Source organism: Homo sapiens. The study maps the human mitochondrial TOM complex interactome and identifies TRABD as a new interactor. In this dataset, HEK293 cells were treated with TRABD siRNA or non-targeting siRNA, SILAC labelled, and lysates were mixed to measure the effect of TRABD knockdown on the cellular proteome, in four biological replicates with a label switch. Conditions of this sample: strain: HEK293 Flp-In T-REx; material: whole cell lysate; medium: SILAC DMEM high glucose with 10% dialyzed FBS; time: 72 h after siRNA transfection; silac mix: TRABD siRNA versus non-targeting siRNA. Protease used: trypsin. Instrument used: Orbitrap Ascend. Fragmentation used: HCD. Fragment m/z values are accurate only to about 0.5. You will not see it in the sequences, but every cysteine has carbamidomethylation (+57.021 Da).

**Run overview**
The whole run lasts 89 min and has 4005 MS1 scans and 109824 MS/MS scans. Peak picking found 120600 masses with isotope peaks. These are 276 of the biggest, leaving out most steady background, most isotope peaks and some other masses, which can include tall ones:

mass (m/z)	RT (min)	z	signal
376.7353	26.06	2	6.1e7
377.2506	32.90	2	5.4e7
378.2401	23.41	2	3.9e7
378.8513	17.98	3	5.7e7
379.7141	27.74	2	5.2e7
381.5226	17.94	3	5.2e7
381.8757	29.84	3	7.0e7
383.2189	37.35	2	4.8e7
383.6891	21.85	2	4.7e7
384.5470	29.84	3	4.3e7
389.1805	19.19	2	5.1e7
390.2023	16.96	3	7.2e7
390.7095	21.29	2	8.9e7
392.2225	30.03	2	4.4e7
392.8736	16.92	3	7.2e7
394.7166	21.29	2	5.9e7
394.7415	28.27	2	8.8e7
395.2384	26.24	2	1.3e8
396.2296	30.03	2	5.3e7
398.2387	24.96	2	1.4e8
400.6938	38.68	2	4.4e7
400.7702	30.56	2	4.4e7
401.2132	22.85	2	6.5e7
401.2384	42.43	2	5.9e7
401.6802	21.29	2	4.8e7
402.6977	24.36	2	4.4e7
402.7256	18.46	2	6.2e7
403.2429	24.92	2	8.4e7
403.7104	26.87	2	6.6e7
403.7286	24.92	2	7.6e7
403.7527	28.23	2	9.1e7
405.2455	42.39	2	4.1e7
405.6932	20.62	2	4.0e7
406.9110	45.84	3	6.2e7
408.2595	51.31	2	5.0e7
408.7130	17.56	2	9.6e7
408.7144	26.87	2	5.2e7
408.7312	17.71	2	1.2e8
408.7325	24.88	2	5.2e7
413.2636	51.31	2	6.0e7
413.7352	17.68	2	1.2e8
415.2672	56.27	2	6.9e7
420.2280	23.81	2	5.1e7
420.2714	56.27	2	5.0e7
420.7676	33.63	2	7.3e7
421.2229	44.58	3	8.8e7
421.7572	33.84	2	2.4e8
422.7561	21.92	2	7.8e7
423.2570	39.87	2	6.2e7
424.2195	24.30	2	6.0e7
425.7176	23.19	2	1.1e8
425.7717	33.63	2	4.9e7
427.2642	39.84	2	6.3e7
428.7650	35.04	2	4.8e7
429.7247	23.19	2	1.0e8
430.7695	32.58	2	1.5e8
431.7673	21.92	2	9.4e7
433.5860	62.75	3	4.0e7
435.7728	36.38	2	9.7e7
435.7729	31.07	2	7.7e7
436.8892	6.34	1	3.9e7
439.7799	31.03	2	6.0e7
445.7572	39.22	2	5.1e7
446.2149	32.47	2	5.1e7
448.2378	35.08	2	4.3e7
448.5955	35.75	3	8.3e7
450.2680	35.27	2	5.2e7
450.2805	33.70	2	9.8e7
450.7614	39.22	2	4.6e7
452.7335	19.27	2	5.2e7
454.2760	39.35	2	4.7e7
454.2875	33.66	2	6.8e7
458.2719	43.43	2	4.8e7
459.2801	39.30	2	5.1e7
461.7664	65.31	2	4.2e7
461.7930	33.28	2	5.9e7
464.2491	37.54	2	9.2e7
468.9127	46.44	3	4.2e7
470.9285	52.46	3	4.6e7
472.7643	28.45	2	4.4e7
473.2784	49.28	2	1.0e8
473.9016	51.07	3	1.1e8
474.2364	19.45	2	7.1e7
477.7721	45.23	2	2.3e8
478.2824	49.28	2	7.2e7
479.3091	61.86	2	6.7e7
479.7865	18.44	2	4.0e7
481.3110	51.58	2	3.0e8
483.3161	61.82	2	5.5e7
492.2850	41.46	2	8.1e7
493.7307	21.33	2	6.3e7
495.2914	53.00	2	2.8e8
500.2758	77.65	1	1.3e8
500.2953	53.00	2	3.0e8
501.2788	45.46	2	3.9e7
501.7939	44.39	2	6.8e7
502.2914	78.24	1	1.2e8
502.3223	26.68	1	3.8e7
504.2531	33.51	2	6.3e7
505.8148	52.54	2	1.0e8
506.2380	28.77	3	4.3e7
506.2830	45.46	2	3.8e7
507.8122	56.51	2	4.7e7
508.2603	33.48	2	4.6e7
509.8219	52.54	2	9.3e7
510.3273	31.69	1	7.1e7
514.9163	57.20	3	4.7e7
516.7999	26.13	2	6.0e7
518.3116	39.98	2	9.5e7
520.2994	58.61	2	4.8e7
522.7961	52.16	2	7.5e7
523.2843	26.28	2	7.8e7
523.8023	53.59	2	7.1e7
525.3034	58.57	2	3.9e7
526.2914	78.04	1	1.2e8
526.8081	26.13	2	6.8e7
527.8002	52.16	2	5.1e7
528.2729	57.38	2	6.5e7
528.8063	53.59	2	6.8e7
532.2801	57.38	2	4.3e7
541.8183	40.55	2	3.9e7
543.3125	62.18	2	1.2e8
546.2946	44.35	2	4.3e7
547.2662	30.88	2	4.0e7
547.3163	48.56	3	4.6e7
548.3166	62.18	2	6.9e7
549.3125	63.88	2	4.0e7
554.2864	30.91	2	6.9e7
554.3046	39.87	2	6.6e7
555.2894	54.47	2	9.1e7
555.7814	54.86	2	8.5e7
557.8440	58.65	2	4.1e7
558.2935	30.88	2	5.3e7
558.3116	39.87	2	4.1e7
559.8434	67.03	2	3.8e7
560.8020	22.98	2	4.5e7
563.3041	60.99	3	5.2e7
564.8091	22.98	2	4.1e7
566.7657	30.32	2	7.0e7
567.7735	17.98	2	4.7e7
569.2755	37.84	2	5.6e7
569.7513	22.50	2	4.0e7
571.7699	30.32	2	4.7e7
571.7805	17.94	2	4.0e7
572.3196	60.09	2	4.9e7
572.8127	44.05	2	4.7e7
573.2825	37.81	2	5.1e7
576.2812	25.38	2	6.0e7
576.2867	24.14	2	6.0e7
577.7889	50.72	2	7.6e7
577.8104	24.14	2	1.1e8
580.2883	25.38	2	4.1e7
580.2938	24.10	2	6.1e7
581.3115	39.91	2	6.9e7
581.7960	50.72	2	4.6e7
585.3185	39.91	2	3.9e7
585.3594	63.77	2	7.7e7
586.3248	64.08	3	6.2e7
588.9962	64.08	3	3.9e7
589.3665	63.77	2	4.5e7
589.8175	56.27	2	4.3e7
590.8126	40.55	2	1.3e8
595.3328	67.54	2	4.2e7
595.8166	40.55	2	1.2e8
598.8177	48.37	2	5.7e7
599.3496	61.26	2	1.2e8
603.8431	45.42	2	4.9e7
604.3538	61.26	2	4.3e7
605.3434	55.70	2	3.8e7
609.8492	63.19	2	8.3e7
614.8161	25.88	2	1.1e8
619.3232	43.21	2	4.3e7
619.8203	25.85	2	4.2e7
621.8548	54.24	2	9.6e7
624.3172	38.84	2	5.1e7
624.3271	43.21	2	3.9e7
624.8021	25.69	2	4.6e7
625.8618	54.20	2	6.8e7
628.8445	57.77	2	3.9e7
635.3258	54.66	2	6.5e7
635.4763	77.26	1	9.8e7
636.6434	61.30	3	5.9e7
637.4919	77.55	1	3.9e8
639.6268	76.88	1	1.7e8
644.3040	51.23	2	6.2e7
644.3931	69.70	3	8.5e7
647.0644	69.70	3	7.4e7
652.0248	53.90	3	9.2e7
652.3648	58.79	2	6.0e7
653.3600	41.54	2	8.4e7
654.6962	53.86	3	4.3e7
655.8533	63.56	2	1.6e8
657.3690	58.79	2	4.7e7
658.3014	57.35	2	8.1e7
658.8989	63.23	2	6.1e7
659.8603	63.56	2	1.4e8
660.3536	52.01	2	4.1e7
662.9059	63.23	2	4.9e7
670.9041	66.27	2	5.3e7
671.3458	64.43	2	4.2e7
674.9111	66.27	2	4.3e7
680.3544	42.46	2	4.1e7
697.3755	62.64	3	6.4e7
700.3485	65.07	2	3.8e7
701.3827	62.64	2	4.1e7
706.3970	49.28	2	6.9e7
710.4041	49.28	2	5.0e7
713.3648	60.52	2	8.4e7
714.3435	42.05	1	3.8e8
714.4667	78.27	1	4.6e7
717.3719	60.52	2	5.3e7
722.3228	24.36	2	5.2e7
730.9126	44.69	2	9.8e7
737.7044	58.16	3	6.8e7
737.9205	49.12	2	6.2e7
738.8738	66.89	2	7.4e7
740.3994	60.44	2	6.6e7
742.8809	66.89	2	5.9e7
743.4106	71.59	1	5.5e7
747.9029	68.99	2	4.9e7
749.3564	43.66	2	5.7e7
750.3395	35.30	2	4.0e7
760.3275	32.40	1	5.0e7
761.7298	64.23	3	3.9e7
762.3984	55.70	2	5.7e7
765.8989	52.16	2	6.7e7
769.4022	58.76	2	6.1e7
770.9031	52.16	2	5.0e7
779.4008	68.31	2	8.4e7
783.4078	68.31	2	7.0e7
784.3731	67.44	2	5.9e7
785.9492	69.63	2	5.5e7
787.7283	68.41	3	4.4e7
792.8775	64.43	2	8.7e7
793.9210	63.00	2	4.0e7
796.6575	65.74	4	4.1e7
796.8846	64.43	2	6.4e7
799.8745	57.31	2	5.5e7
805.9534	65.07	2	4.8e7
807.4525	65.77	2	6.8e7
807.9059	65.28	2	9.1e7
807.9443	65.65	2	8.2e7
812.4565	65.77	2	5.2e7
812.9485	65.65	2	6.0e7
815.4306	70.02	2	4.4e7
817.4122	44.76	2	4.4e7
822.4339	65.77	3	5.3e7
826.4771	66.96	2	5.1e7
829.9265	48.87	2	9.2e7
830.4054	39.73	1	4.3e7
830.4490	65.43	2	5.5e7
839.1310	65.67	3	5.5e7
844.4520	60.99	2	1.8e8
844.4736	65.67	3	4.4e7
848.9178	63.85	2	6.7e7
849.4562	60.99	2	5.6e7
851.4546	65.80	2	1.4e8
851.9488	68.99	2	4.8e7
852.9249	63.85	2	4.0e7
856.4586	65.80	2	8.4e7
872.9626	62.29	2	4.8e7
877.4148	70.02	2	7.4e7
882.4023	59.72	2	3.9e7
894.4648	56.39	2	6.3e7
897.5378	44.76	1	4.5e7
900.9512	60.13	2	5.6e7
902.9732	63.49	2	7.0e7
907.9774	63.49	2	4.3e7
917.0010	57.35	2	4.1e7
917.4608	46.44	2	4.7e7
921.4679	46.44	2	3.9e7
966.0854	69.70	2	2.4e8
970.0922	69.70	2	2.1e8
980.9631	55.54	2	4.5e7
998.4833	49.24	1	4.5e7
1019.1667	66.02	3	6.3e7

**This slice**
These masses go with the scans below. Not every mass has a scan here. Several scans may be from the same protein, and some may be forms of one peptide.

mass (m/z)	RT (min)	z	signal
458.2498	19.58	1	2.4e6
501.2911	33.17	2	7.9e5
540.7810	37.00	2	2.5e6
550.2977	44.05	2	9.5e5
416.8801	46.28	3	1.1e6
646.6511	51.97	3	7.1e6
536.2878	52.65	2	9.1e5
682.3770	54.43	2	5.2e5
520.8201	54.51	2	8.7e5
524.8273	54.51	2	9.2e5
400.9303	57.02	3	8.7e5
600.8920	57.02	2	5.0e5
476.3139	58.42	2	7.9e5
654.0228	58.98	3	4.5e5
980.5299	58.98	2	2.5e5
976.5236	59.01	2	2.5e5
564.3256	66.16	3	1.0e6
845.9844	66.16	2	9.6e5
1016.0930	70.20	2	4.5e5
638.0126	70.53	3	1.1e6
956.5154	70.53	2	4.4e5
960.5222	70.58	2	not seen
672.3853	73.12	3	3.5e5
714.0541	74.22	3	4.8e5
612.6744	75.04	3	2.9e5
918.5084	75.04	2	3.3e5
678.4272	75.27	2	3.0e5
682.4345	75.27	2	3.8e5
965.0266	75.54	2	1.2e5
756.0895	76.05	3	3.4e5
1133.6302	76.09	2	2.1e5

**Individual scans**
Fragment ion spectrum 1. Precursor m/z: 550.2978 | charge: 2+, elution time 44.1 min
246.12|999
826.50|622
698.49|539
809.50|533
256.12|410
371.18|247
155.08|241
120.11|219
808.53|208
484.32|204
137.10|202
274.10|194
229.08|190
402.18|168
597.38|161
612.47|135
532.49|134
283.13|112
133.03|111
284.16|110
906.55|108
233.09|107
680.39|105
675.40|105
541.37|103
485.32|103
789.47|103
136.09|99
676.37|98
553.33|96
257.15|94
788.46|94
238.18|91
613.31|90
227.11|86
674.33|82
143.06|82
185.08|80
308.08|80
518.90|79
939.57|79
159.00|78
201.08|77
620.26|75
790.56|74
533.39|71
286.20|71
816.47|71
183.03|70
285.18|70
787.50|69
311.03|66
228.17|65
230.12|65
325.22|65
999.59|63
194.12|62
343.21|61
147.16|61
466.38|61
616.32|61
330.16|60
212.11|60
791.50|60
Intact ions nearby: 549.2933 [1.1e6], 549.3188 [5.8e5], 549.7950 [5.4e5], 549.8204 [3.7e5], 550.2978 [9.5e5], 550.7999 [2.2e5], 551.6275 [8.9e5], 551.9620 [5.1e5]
Likeliest peptide: CLQTLLDTK(+8.01) [99%]
Ions assigned: 133.03: a1 | 137.10: y1-H2O | 155.08: y1 | 238.18: y2-H2O | 246.12: a2 | 256.12: y2 or b2-H2O | 274.10: b2 | 371.18: y3 | 402.18: b3 | 466.38: y4-H2O | 484.32: y4 | 541.37: parent-H2O++ | 597.38: y5 | 616.32: b5 | 680.39: y6-H2O | 698.49: y6 | 816.47: a7 | 826.50: y7 | 939.57: y8

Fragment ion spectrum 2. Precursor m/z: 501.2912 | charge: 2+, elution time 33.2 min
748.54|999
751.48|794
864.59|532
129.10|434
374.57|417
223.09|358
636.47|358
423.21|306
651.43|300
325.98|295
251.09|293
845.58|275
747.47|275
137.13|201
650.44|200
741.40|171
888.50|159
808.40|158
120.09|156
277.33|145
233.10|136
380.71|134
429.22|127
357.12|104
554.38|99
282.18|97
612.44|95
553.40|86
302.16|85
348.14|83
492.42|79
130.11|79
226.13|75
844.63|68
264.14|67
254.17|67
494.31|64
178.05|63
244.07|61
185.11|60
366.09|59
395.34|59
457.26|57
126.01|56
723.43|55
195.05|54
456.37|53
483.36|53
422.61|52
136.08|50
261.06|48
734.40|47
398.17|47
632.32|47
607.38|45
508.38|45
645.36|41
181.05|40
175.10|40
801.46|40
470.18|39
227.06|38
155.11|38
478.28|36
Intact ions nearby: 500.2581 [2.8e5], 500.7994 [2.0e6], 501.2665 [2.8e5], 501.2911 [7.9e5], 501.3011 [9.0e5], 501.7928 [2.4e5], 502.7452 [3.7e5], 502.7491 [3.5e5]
Likeliest peptide: HLDQIIPR(+10.01) [99%]
Ions assigned: 185.11: y1 | 223.09: a2 | 233.10: b2-H2O | 251.09: b2 | 264.14: y2-H2O | 282.18: y2 | 348.14: b3-H2O | 366.09: b3 | 395.34: y3 | 492.42: parent-H2O++ | 494.31: b4 | 508.38: y4 | 607.38: b5 | 636.47: y5 | 734.40: y6-NH3 | 751.48: y6 | 864.59: y7

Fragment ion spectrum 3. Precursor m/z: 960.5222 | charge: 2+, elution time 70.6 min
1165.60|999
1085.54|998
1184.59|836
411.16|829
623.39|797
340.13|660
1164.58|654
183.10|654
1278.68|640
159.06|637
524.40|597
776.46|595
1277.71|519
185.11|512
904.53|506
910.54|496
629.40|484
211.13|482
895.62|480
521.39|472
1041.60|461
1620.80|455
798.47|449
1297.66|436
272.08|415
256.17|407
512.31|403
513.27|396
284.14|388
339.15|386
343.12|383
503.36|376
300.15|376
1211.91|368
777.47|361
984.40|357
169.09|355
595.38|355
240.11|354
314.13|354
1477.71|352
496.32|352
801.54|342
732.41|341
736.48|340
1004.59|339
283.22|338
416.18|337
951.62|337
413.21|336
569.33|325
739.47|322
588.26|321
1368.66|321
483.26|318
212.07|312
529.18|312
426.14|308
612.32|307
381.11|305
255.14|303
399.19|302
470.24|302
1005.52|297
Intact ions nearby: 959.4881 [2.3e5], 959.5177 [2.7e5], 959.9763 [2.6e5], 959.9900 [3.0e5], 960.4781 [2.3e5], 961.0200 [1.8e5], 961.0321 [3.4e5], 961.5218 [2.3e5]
Likeliest peptide: VLPLEALVTDAGEVTEAGK(+8.01) [99%]
Ions assigned: 185.11: a2 | 283.22: y3 | 612.32: y6 | 623.39: b6 | 736.48: b7 | 798.47: y8 | 951.62: parent-H2O++ | 984.40: y10 | 1085.54: y11 | 1184.59: y12 | 1297.66: y13 | 1368.66: y14

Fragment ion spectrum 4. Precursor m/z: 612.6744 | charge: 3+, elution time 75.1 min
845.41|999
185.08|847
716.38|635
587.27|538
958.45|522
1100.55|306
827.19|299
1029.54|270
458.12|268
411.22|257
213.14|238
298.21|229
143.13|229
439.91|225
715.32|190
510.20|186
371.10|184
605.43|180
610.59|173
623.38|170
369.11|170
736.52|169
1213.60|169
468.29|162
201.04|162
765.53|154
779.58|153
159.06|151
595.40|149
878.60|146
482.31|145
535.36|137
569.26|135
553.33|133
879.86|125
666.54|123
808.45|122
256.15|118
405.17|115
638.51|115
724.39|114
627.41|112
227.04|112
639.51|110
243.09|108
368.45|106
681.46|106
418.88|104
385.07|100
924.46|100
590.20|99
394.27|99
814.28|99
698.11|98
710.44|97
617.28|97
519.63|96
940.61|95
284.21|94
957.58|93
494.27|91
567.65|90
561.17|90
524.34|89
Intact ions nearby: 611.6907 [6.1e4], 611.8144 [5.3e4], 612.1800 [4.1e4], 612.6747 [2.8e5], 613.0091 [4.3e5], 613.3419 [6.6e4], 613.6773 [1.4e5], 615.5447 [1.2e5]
Likeliest peptide: LVLPSLLAALEEESWR(+10.01) [99%]
Ions assigned: 159.06: imm. W | 185.08: y1 | 213.14: b2 | 298.21: a3 | 371.10: y2 | 439.91: b9++ | 458.12: y3 | 482.31: a5 | 561.17: b11++ | 569.26: y4-H2O | 587.27: y4 | 595.40: a6 | 605.43: b6-H2O | 623.38: b6 | 716.38: y5 | 724.39: b14-H2O++ | 736.52: b7 | 845.41: y6 | 878.60: b9 | 958.45: y7 | 1029.54: y8 | 1100.55: y9 | 1213.60: y10

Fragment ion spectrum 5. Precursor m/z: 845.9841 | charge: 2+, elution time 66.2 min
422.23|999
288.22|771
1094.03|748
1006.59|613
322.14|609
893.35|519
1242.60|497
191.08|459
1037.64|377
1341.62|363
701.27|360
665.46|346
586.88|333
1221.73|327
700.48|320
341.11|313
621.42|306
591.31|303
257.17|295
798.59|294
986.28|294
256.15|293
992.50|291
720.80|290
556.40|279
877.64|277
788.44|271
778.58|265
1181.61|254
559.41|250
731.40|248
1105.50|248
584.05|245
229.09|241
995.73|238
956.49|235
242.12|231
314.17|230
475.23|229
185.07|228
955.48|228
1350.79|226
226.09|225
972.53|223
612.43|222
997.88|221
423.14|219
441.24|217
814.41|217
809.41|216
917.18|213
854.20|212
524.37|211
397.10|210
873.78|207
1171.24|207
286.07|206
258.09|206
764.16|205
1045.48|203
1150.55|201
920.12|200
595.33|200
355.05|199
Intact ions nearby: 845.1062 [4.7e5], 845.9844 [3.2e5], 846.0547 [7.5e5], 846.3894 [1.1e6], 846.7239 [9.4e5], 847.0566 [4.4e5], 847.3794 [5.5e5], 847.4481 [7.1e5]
Likeliest peptide: VLQEALCVISGVPGLK(+8.01) [99%]
Ions assigned: 341.11: b3 | 422.23: y4 | 423.14: y4 isotope | 524.37: b5-NH3 | 665.46: y7 | 778.58: y8 | 814.41: b7 | 877.64: y9 | 1037.64: y10 | 1150.55: y11 | 1221.73: y12 | 1350.79: y13

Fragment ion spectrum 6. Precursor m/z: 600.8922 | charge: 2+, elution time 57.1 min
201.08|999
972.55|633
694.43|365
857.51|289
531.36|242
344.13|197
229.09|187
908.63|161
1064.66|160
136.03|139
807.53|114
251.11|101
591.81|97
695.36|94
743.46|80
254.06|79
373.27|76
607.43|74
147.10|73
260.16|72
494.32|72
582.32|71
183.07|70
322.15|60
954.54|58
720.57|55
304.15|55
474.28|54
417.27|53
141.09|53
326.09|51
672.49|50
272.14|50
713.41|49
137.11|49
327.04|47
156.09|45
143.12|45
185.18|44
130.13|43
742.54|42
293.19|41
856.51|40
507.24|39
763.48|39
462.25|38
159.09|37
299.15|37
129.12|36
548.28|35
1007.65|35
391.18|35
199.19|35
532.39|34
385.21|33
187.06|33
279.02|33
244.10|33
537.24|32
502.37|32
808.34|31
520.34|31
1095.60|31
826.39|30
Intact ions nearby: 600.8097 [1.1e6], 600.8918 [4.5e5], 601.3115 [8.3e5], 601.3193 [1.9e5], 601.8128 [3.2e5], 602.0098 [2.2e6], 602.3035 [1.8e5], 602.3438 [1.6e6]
Likeliest peptide: K(+8.01)GVTSILPVLR(+10.01) [90%]
Ions assigned: 185.18: y1 | 293.19: b3 | 494.32: y4 | 591.81: parent-H2O++ | 607.43: y5 | 720.57: y6 | 807.53: y7 | 808.34: y7 isotope | 908.63: y8 | 1007.65: y9 | 1064.66: y10

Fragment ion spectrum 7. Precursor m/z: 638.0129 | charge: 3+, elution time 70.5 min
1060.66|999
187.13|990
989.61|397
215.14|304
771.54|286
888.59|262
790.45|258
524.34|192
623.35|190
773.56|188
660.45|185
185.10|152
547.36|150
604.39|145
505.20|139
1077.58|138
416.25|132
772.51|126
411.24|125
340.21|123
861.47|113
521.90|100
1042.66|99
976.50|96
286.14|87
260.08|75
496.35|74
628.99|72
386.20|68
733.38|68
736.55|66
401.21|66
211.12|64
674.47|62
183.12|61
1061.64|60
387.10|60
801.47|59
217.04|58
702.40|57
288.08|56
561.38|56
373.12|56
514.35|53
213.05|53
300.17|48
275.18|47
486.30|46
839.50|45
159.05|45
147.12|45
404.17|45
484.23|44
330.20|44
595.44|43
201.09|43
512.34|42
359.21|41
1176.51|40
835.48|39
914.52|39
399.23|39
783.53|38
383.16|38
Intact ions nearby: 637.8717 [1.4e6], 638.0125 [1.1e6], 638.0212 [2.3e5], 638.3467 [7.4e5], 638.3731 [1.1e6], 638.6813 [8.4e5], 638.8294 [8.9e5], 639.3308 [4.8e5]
Against scan 3, this peptide measures about 8.01 Da lighter. Recurring here: scan 3's b6 and b7. Moved by the same mass: scan 3's y3 to 275.18, y6 to 604.39, y8 to 790.45, y10 to 976.50, y11 to 1077.58.
Likeliest peptide: VLPLEALVTDAGEVTEAGK [99%]
Ions assigned: 147.12: y1 | 185.10: a2 | 187.13: y2-NH3 | 213.05: b2 | 275.18: y3 | 386.20: y4-H2O | 404.17: y4 | 505.20: y5 | 524.34: a5 | 595.44: a6 | 604.39: y6 | 623.35: b6 | 733.38: y7 | 736.55: b7 | 790.45: y8 | 835.48: b8 | 861.47: y9 | 976.50: y10 | 1077.58: y11 | 1176.51: y12

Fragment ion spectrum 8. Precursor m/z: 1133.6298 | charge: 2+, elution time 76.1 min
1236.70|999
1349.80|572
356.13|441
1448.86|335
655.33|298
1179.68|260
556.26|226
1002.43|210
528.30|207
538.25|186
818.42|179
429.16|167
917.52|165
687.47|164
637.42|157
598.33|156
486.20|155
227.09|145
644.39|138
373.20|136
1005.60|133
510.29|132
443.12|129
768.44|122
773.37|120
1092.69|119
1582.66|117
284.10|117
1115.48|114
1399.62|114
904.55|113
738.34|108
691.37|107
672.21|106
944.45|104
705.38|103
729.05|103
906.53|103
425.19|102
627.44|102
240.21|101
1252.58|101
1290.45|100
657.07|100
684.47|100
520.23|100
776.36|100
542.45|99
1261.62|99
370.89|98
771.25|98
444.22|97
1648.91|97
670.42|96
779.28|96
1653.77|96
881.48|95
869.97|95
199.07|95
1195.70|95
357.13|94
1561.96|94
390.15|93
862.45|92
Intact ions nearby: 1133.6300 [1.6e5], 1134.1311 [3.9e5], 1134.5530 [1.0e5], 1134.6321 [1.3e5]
Likeliest peptide: VYPEESLVIGSSTLFSALLIK [99%]
Ions assigned: 373.20: y3 | 486.20: y4 | 627.44: y6-NH3 | 644.39: y6 | 705.38: b6 | 818.42: b7 | 904.55: y8 | 917.52: b8 | 1005.60: y9 | 1092.69: y10 | 1179.68: y11 | 1236.70: y12 | 1261.62: b12 | 1349.80: y13 | 1448.86: y14 | 1561.96: y15 | 1648.91: y16

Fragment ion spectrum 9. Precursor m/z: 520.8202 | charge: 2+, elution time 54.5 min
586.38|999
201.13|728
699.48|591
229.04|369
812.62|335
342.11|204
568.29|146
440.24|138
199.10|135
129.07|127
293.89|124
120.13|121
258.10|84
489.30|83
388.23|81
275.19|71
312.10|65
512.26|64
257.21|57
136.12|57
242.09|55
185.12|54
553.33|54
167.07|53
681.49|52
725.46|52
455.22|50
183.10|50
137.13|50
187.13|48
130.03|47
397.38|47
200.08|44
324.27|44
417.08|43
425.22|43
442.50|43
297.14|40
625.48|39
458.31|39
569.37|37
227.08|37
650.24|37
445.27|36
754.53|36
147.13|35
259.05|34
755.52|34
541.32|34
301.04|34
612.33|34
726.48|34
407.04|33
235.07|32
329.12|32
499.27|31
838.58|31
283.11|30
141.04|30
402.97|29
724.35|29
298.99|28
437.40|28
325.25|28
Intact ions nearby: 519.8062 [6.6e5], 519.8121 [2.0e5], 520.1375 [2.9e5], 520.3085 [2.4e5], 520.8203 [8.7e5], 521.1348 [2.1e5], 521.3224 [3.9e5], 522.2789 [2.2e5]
Likeliest peptide: DLILPTIQK [99%]
Ions assigned: 129.07: y1-H2O | 147.13: y1 | 201.13: a2 | 229.04: b2 | 257.21: y2-H2O | 258.10: y2-NH3 | 275.19: y2 | 293.89: y5++ | 324.27: b3-H2O | 342.11: b3 | 388.23: y3 | 455.22: b4 | 489.30: y4 | 568.29: y5-H2O | 586.38: y5 | 681.49: y6-H2O | 699.48: y6 | 812.62: y7

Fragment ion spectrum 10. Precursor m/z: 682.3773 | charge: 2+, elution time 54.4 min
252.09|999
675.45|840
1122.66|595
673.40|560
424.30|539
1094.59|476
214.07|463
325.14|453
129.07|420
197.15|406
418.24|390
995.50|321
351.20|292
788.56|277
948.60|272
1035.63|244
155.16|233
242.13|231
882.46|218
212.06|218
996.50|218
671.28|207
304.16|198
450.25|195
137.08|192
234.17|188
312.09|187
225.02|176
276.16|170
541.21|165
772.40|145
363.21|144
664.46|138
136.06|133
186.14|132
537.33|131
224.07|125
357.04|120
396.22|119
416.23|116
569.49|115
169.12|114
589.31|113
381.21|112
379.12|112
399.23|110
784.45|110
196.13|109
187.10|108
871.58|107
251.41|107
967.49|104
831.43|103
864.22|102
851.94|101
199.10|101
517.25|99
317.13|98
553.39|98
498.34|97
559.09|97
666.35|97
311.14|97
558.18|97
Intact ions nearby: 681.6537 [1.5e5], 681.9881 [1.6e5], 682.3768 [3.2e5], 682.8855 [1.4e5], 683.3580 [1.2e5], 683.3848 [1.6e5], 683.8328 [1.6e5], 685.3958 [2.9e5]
Likeliest peptide: QLSSCLPNIVPK(+8.01) [99%]
Ions assigned: 137.08: y1-H2O | 155.16: y1 | 214.07: a2 | 224.07: b2-H2O | 234.17: y2-H2O | 242.13: b2 | 252.09: y2 | 311.14: b3-H2O | 312.09: b3-NH3 | 351.20: y3 | 399.23: b4-NH3 | 416.23: b4 | 558.18: b5-H2O | 671.28: b6-H2O | 673.40: parent-H2O++ | 675.45: y6 | 788.56: y7 | 882.46: b8-H2O | 948.60: y8 | 995.50: b9-H2O | 1035.63: y9 | 1094.59: b10-H2O | 1122.66: y10

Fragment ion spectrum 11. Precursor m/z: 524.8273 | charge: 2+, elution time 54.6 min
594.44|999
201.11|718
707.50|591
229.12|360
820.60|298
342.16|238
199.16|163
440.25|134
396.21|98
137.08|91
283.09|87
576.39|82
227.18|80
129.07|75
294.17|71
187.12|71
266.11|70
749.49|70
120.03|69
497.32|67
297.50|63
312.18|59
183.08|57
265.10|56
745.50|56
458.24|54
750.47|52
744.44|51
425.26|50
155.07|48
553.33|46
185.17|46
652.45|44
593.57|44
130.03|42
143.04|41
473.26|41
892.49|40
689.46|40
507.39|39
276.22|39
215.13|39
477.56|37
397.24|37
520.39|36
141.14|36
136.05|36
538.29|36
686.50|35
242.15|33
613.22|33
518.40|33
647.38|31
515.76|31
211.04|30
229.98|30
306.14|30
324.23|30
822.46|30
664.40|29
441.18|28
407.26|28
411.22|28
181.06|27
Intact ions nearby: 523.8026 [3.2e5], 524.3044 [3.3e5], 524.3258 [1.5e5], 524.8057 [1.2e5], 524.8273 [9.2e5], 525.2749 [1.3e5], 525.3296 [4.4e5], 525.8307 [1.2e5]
Against scan 9, the neutral mass is about 8.01 Da heavier. Shared peaks include that scan's b2 and b3. Shifted by that mass: that scan's y1 to 155.07, y2 to 283.09, y3 to 396.21, y4 to 497.32, y5 to 594.44.
Likeliest peptide: DLILPTIQK(+8.01) [99%]
Ions assigned: 137.08: y1-H2O | 155.07: y1 | 201.11: a2 | 211.04: b2-H2O | 229.12: b2 | 266.11: y2-NH3 | 283.09: y2 | 324.23: b3-H2O | 342.16: b3 | 396.21: y3 | 397.24: y3 isotope | 497.32: y4 | 576.39: y5-H2O | 594.44: y5 | 689.46: y6-H2O | 707.50: y6 | 820.60: y7

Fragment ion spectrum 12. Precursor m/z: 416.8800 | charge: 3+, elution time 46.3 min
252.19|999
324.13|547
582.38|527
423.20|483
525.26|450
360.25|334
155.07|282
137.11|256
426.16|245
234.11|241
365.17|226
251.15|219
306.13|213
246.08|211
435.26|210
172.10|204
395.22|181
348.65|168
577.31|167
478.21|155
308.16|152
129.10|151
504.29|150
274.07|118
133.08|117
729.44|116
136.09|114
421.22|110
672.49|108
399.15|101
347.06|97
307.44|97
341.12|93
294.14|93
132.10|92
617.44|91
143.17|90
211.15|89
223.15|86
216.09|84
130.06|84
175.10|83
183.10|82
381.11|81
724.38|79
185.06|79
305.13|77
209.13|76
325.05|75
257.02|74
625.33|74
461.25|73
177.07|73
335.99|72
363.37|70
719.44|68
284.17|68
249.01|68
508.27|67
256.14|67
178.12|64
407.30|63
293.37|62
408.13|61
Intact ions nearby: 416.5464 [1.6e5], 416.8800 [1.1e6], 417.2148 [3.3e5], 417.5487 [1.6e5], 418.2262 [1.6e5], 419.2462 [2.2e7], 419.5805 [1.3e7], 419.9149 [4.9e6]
Likeliest peptide: GEHVPGFCLPK(+8.01) [99%]
Ions assigned: 137.11: y1-H2O | 155.07: y1 | 183.10: y3++ | 252.19: y2 | 306.13: b3-H2O | 324.13: b3 | 365.17: y3 or y6++ | 395.22: a4 | 423.20: b4 | 508.27: y4-NH3 | 525.26: y4 | 577.31: b6 | 672.49: y5 | 724.38: b7 | 729.44: y6

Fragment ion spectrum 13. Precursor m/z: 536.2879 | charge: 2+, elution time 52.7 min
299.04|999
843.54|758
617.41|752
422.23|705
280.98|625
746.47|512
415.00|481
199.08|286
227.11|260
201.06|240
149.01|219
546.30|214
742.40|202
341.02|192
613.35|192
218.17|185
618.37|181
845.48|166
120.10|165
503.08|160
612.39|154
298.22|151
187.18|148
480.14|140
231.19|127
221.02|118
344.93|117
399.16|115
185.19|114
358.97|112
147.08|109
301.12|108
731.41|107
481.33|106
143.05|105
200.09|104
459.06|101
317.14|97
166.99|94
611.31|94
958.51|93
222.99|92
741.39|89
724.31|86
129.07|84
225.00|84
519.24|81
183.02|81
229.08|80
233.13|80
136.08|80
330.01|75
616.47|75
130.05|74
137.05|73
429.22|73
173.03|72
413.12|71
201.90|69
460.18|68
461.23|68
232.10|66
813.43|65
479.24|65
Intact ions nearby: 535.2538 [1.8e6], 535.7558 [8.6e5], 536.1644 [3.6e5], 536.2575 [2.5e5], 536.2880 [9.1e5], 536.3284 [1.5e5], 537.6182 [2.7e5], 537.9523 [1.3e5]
Likeliest peptide: IDPEAFITR(+10.01) [99%]
Ions assigned: 120.10: imm. F | 185.19: y1 | 201.06: a2 | 229.08: b2 | 298.22: a3 | 399.16: y3 | 422.23: y7++ | 546.30: y4 | 617.41: y5 | 618.37: y5 isotope | 746.47: y6 | 843.54: y7 | 958.51: y8

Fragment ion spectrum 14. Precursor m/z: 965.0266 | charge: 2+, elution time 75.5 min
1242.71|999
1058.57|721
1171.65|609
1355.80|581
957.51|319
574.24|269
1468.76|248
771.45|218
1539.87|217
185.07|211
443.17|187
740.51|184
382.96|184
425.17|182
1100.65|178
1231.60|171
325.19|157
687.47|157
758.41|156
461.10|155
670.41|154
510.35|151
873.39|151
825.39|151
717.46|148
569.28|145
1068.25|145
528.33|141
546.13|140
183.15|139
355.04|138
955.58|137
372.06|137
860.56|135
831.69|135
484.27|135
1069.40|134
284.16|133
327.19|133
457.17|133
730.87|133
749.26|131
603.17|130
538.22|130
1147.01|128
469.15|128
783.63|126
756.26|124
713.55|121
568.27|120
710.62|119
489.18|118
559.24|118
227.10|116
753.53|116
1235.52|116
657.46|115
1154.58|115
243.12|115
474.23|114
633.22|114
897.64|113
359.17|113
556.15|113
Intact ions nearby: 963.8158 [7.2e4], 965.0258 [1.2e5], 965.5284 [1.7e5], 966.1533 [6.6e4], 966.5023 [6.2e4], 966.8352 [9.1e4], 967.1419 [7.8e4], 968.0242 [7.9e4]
Likeliest peptide: SSGSAALLALTWTCLLVR(+10.01) [99%]
Ions assigned: 185.07: y1 | 284.16: y2 | 372.06: b5-H2O | 443.17: b6-H2O | 461.10: b6 | 510.35: y4 | 574.24: b7 | 670.41: y5 | 687.47: b8 | 758.41: b9 | 771.45: y6 | 957.51: y7 | 1058.57: y8 | 1154.58: y9-NH3 | 1171.65: y9 | 1242.71: y10 | 1355.80: y11 | 1468.76: y12 | 1539.87: y13

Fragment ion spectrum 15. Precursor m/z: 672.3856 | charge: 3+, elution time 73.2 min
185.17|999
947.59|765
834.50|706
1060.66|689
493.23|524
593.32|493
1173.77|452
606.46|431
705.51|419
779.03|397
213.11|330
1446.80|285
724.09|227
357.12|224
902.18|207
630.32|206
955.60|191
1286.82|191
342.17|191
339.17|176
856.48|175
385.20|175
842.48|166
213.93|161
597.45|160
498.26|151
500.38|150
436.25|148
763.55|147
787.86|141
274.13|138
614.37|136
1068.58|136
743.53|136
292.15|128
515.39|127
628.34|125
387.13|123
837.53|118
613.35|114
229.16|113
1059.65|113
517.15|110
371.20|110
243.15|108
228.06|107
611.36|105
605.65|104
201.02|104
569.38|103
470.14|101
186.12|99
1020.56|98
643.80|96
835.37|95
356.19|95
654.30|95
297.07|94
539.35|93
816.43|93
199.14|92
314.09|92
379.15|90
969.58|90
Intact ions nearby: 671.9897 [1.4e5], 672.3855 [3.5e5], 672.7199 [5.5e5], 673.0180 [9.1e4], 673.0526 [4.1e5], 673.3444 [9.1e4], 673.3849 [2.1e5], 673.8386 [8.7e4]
Likeliest peptide: LVEVQCLLLLEVLGGSHK(+8.01) [99%]
Ions assigned: 185.17: a2 | 213.11: b2 | 292.15: y2 | 342.17: b3 | 379.15: y3 | 436.25: y4 | 493.23: y5 | 569.38: b5 | 606.46: y6 | 643.80: y12++ | 705.51: y7 or b12++ | 724.09: y13++ | 779.03: y14-H2O++ | 787.86: y14++ | 816.43: y8-H2O | 834.50: y8 | 835.37: y8 isotope | 837.53: y15++ | 842.48: b7 | 902.18: y16++ | 947.59: y9 | 955.60: b8 | 1060.66: y10 | 1068.58: b9 | 1173.77: y11 | 1286.82: y12 | 1446.80: y13

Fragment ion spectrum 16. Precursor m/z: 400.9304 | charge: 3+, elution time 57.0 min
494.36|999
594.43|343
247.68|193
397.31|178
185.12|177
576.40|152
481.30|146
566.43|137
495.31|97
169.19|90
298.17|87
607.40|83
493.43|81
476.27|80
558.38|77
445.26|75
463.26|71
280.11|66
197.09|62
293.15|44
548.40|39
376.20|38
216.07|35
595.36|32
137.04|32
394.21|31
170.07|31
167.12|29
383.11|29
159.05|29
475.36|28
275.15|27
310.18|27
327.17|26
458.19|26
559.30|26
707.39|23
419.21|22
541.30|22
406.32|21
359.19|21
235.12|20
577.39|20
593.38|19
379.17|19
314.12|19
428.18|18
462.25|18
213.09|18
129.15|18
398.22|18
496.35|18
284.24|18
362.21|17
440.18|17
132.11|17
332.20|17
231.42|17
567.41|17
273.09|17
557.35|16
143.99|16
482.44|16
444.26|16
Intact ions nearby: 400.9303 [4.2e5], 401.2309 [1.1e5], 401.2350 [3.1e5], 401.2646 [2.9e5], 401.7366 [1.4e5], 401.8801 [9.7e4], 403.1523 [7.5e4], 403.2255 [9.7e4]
The same neutral mass as scan 6, in a different charge state and at about the same time. Shared peaks include that scan's b3, y1, y4 and y5.
Likeliest peptide: K(+8.01)GVTSILPVLR(+10.01) [99%]
Ions assigned: 167.12: y1-H2O | 185.12: y1 | 247.68: y4++ | 275.15: b3-H2O | 293.15: b3 | 298.17: y2 | 376.20: b4-H2O | 394.21: b4 | 397.31: y3 | 398.22: y3 isotope | 463.26: b5-H2O | 476.27: y4-H2O | 481.30: b5 | 482.44: b5 isotope | 494.36: y4 | 495.31: y4 isotope | 576.40: b6-H2O | 594.43: b6 | 595.36: b6 isotope | 607.40: y5 | 707.39: b7

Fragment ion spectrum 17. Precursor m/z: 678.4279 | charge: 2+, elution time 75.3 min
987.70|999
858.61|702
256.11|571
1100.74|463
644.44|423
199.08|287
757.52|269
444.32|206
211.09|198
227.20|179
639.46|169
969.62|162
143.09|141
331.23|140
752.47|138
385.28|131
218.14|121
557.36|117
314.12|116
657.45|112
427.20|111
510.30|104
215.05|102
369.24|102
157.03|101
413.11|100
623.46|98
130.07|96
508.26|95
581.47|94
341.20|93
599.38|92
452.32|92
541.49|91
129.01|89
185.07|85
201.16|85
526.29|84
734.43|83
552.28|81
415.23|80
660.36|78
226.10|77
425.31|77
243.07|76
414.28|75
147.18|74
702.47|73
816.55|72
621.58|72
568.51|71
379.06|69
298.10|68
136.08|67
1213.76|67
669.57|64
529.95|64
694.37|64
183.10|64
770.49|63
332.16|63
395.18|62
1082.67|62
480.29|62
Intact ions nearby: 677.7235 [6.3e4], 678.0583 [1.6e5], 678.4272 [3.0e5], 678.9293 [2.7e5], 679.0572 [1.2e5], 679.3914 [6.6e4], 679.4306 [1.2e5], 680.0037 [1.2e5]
Likeliest peptide: AALLETLSLLLAK [99%]
Ions assigned: 129.01: y1-H2O | 130.07: y1-NH3 | 143.09: b2 | 147.18: y1 | 201.16: y2-NH3 | 218.14: y2 | 256.11: b3 | 331.23: y3 | 341.20: a4 | 369.24: b4 | 427.20: y4-NH3 | 444.32: y4 | 480.29: b5-H2O | 557.36: y5 | 599.38: b6 | 644.44: y6 | 669.57: parent-H2O++ | 694.37: b7-H2O | 757.52: y7 | 858.61: y8 | 969.62: y9-H2O | 987.70: y9 | 1082.67: y10-H2O | 1100.74: y10 | 1213.76: y11

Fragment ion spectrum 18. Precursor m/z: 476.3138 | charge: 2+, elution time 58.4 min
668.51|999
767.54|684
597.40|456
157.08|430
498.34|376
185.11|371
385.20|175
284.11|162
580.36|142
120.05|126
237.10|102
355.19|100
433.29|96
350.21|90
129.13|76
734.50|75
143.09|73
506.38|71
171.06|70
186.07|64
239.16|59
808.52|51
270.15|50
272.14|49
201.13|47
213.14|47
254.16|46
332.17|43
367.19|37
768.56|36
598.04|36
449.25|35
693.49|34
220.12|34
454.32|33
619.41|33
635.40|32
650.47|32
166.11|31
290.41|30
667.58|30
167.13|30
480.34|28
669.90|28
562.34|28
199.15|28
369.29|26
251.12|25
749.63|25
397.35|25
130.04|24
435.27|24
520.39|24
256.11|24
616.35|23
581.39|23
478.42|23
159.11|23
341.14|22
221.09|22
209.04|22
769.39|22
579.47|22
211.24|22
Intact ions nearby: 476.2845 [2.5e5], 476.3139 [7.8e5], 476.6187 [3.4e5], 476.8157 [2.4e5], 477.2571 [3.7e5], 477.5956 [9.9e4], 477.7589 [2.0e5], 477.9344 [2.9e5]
Likeliest peptide: ALVAVLLSR(+10.01) [99%]
Ions assigned: 157.08: a2 | 185.11: y1 or b2 | 254.16: y2-H2O | 256.11: a3 | 272.14: y2 | 284.11: b3 | 355.19: b4 | 367.19: y3-H2O | 385.20: y3 | 454.32: b5 | 480.34: y4-H2O | 498.34: y4 | 579.47: y5-H2O | 580.36: y5-NH3 | 581.39: y5-NH3 isotope | 597.40: y5 | 650.47: y6-H2O | 668.51: y6 | 767.54: y7 | 768.56: y7 isotope

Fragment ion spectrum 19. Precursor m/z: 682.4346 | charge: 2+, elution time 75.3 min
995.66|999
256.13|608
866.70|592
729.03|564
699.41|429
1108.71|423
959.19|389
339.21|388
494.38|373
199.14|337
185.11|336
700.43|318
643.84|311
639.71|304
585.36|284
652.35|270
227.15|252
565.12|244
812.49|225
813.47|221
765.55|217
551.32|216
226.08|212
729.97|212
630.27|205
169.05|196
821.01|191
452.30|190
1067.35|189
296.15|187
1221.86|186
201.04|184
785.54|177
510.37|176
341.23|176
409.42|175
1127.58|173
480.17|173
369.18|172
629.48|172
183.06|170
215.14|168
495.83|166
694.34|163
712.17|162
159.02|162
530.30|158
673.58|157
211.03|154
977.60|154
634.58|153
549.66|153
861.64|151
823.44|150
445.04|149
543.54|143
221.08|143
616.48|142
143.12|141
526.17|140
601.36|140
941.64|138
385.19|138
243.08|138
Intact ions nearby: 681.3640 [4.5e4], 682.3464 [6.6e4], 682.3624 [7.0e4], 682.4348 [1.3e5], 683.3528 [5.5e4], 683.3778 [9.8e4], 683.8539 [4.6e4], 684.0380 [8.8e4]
Against scan 17, the neutral mass is about 8.01 Da heavier. The peaks in common include that scan's b2, b3 and b4. Shifted by that mass: that scan's y2 to 226.08, y3 to 339.21, y4 to 452.30, y6 to 652.35, y7 to 765.55.
Likeliest peptide: AALLETLSLLLAK(+8.01) [99%]
Ions assigned: 143.12: b2 | 226.08: y2 | 256.13: b3 | 339.21: y3 | 341.23: a4 | 369.18: b4 | 452.30: y4 | 480.17: b5-H2O | 652.35: y6 | 673.58: parent-H2O++ | 694.34: b7-H2O | 765.55: y7 | 866.70: y8 | 977.60: y9-H2O | 995.66: y9 | 1108.71: y10 | 1221.86: y11

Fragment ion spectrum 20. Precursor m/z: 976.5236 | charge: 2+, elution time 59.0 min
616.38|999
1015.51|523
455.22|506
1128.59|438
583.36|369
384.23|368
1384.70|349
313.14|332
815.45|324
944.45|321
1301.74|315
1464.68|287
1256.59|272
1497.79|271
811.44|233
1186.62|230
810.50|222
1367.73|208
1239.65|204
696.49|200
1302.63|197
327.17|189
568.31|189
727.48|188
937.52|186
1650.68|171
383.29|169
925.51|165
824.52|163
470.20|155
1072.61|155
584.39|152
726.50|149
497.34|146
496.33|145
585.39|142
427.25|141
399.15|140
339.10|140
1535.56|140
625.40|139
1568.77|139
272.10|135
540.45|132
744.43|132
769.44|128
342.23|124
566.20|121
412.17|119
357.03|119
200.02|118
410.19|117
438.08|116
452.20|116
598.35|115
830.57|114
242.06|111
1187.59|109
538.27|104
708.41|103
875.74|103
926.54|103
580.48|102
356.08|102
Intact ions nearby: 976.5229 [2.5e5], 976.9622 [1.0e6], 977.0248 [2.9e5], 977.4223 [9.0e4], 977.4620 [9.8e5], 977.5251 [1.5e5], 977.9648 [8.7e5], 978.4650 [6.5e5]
Likeliest peptide: ALQAAIQQLAEAQPEATAK [99%]
Ions assigned: 313.14: b3 | 384.23: b4 | 427.25: a5 | 455.22: b5 | 568.31: b6 | 598.35: y6-H2O | 616.38: y6 | 696.49: b7 | 744.43: y7 | 815.45: y8 | 824.52: b8 | 937.52: b9 | 944.45: y9 | 1015.51: y10 | 1128.59: y11 | 1239.65: y12-NH3 | 1256.59: y12 | 1384.70: y13 | 1497.79: y14 | 1568.77: y15

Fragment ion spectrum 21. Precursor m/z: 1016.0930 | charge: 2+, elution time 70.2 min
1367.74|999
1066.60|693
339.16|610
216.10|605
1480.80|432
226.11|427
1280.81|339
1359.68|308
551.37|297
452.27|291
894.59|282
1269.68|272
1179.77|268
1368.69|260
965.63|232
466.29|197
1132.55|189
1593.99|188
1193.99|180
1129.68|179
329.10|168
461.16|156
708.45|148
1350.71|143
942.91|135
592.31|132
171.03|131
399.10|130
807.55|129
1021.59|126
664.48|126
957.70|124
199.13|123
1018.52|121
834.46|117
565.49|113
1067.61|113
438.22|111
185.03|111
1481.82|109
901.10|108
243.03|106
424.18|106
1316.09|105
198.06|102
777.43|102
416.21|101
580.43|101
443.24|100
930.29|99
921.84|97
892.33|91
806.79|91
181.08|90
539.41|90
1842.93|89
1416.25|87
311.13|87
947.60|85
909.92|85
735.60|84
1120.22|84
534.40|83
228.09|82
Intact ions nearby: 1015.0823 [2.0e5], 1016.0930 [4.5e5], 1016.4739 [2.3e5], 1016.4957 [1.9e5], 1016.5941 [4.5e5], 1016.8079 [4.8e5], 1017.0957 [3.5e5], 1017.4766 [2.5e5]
Likeliest peptide: VLPQLISTITASVQNPALR(+10.01) [99%]
Ions assigned: 185.03: y1 | 438.22: b4 | 466.29: y4 | 534.40: b5-NH3 | 551.37: b5 | 580.43: y5 | 664.48: b6 | 708.45: y6 | 807.55: y7 | 834.46: b8-H2O | 894.59: y8 | 947.60: b9-H2O or y9-H2O | 957.70: y18-H2O++ | 965.63: b9 or y9 | 1066.60: y10 | 1067.61: y10 isotope | 1179.77: y11 | 1280.81: y12 | 1350.71: y13-NH3 | 1367.74: y13 | 1368.69: y13 isotope | 1480.80: y14 | 1481.82: y14 isotope | 1593.99: y15

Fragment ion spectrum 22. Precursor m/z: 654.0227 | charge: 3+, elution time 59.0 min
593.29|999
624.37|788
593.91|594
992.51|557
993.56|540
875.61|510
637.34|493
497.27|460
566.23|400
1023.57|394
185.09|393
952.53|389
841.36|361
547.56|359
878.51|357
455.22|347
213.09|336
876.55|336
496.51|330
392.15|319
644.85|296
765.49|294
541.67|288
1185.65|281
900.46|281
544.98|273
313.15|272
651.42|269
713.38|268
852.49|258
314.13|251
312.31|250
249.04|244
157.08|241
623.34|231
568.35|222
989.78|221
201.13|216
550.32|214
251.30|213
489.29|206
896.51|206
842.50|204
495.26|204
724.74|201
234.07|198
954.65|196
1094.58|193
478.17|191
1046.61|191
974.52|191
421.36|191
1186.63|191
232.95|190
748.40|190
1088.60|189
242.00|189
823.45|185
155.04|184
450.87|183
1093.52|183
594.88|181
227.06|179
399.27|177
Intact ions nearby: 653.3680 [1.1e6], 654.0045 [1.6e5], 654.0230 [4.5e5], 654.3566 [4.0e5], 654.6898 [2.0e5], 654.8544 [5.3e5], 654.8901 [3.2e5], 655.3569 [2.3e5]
Compared with scan 20, the neutral mass is about 8.01 Da heavier. The peaks in common include that scan's b3, b5 and b6. Moved by the same mass: that scan's y6 to 624.37, y8 to 823.45, y9 to 952.53, y10 to 1023.57.
Likeliest peptide: ALQAAIQQLAEAQPEATAK(+8.01) [99%]
Ions assigned: 155.04: y1 | 157.08: a2 or b3++ | 185.09: b2 | 313.15: b3 | 455.22: b5 | 550.32: b6-H2O | 568.35: b6 | 624.37: y6 | 823.45: y8 | 952.53: y9 | 1023.57: y10

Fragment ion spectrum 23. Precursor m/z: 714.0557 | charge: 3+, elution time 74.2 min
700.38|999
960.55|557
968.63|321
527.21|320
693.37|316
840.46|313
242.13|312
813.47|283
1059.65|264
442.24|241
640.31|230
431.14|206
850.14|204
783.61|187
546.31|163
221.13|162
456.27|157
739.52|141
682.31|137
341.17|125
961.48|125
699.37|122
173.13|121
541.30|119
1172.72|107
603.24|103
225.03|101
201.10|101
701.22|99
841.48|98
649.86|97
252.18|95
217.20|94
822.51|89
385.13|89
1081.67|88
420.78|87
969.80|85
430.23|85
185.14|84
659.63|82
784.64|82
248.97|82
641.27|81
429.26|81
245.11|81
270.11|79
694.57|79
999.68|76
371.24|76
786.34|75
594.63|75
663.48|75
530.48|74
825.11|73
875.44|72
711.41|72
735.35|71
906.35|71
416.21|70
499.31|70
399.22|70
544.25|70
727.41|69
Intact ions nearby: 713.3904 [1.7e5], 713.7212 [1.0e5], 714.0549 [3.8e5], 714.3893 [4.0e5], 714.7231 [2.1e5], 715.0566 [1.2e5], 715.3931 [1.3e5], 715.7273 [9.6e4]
Likeliest peptide: IQVTPPGFQLVFLPFADDK(+8.01) [99%]
Ions assigned: 242.13: b2 | 252.18: y2-H2O | 270.11: y2 | 341.17: b3 | 385.13: y3 | 420.78: b8++ | 442.24: b4 | 456.27: y4 | 530.48: y9++ | 541.30: b10++ | 603.24: y5 | 682.31: y6-H2O | 693.37: b7 | 694.57: b7 isotope | 700.38: y6 | 701.22: y6 isotope | 813.47: y7 | 822.51: b8-H2O | 840.46: b8 | 841.48: b8 isotope | 850.14: y15++ | 960.55: y8 | 961.48: y8 isotope | 968.63: b9 | 969.80: b9 isotope | 1059.65: y9 | 1081.67: b10 | 1172.72: y10

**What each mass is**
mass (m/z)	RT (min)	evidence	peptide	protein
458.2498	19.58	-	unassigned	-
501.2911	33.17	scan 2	HLDQIIPR(+10.01)	GCN1
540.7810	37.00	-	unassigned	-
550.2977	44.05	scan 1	CLQTLLDTK(+8.01)	GCN1
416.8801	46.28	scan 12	GEHVPGFCLPK(+8.01)	GCN1
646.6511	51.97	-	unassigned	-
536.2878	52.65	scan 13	IDPEAFITR(+10.01)	GCN1
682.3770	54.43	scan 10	QLSSCLPNIVPK(+8.01)	GCN1
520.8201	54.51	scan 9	DLILPTIQK	GCN1
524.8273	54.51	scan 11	DLILPTIQK(+8.01)	GCN1
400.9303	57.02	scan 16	K(+8.01)GVTSILPVLR(+10.01)	GCN1
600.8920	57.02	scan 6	K(+8.01)GVTSILPVLR(+10.01)	GCN1
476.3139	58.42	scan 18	ALVAVLLSR(+10.01)	GCN1
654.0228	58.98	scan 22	ALQAAIQQLAEAQPEATAK(+8.01)	GCN1
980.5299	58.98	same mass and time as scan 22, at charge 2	ALQAAIQQLAEAQPEATAK(+8.01)	GCN1
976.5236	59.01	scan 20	ALQAAIQQLAEAQPEATAK	GCN1
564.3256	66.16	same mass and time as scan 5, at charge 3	VLQEALCVISGVPGLK(+8.01)	GCN1
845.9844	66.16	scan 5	VLQEALCVISGVPGLK(+8.01)	GCN1
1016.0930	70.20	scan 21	VLPQLISTITASVQNPALR(+10.01)	GCN1
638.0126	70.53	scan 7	VLPLEALVTDAGEVTEAGK	GCN1
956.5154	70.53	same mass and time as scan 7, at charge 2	VLPLEALVTDAGEVTEAGK	GCN1
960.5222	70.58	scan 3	VLPLEALVTDAGEVTEAGK(+8.01)	GCN1
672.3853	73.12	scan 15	LVEVQCLLLLEVLGGSHK(+8.01)	GCN1
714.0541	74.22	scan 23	IQVTPPGFQLVFLPFADDK(+8.01)	XRCC6
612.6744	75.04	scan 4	LVLPSLLAALEEESWR(+10.01)	GCN1
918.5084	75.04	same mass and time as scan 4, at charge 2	LVLPSLLAALEEESWR(+10.01)	GCN1
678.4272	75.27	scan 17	AALLETLSLLLAK	GCN1
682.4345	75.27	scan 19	AALLETLSLLLAK(+8.01)	GCN1
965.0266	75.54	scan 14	SSGSAALLALTWTCLLVR(+10.01)	GCN1
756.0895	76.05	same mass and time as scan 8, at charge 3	VYPEESLVIGSSTLFSALLIK	XRCC6
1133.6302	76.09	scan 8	VYPEESLVIGSSTLFSALLIK	XRCC6

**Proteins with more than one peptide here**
- Scans 1, 2, 3, 4, 5, 6, 7, 9, 10, 11, 12, 13, 14, 15, 16, 17, 18, 19, 20, 21 and 22: 16 peptides of Stalled ribosome sensor GCN1 (GCN1, Q92616). These scans cover residues 69-87, 108-125, 142-159, 260-268, 568-576, 617-635, 642-657, 696-712, 738-756, 1497-1512, 1531-1542, 1595-1603, 2248-2269 and 2324-2336 of its 2671 residues.
- Scans 8 and 23: 2 peptides of X-ray repair cross-complementing protein 6 (XRCC6, P12956). These scans cover residues 368-388 and 425-443 of its 609 residues.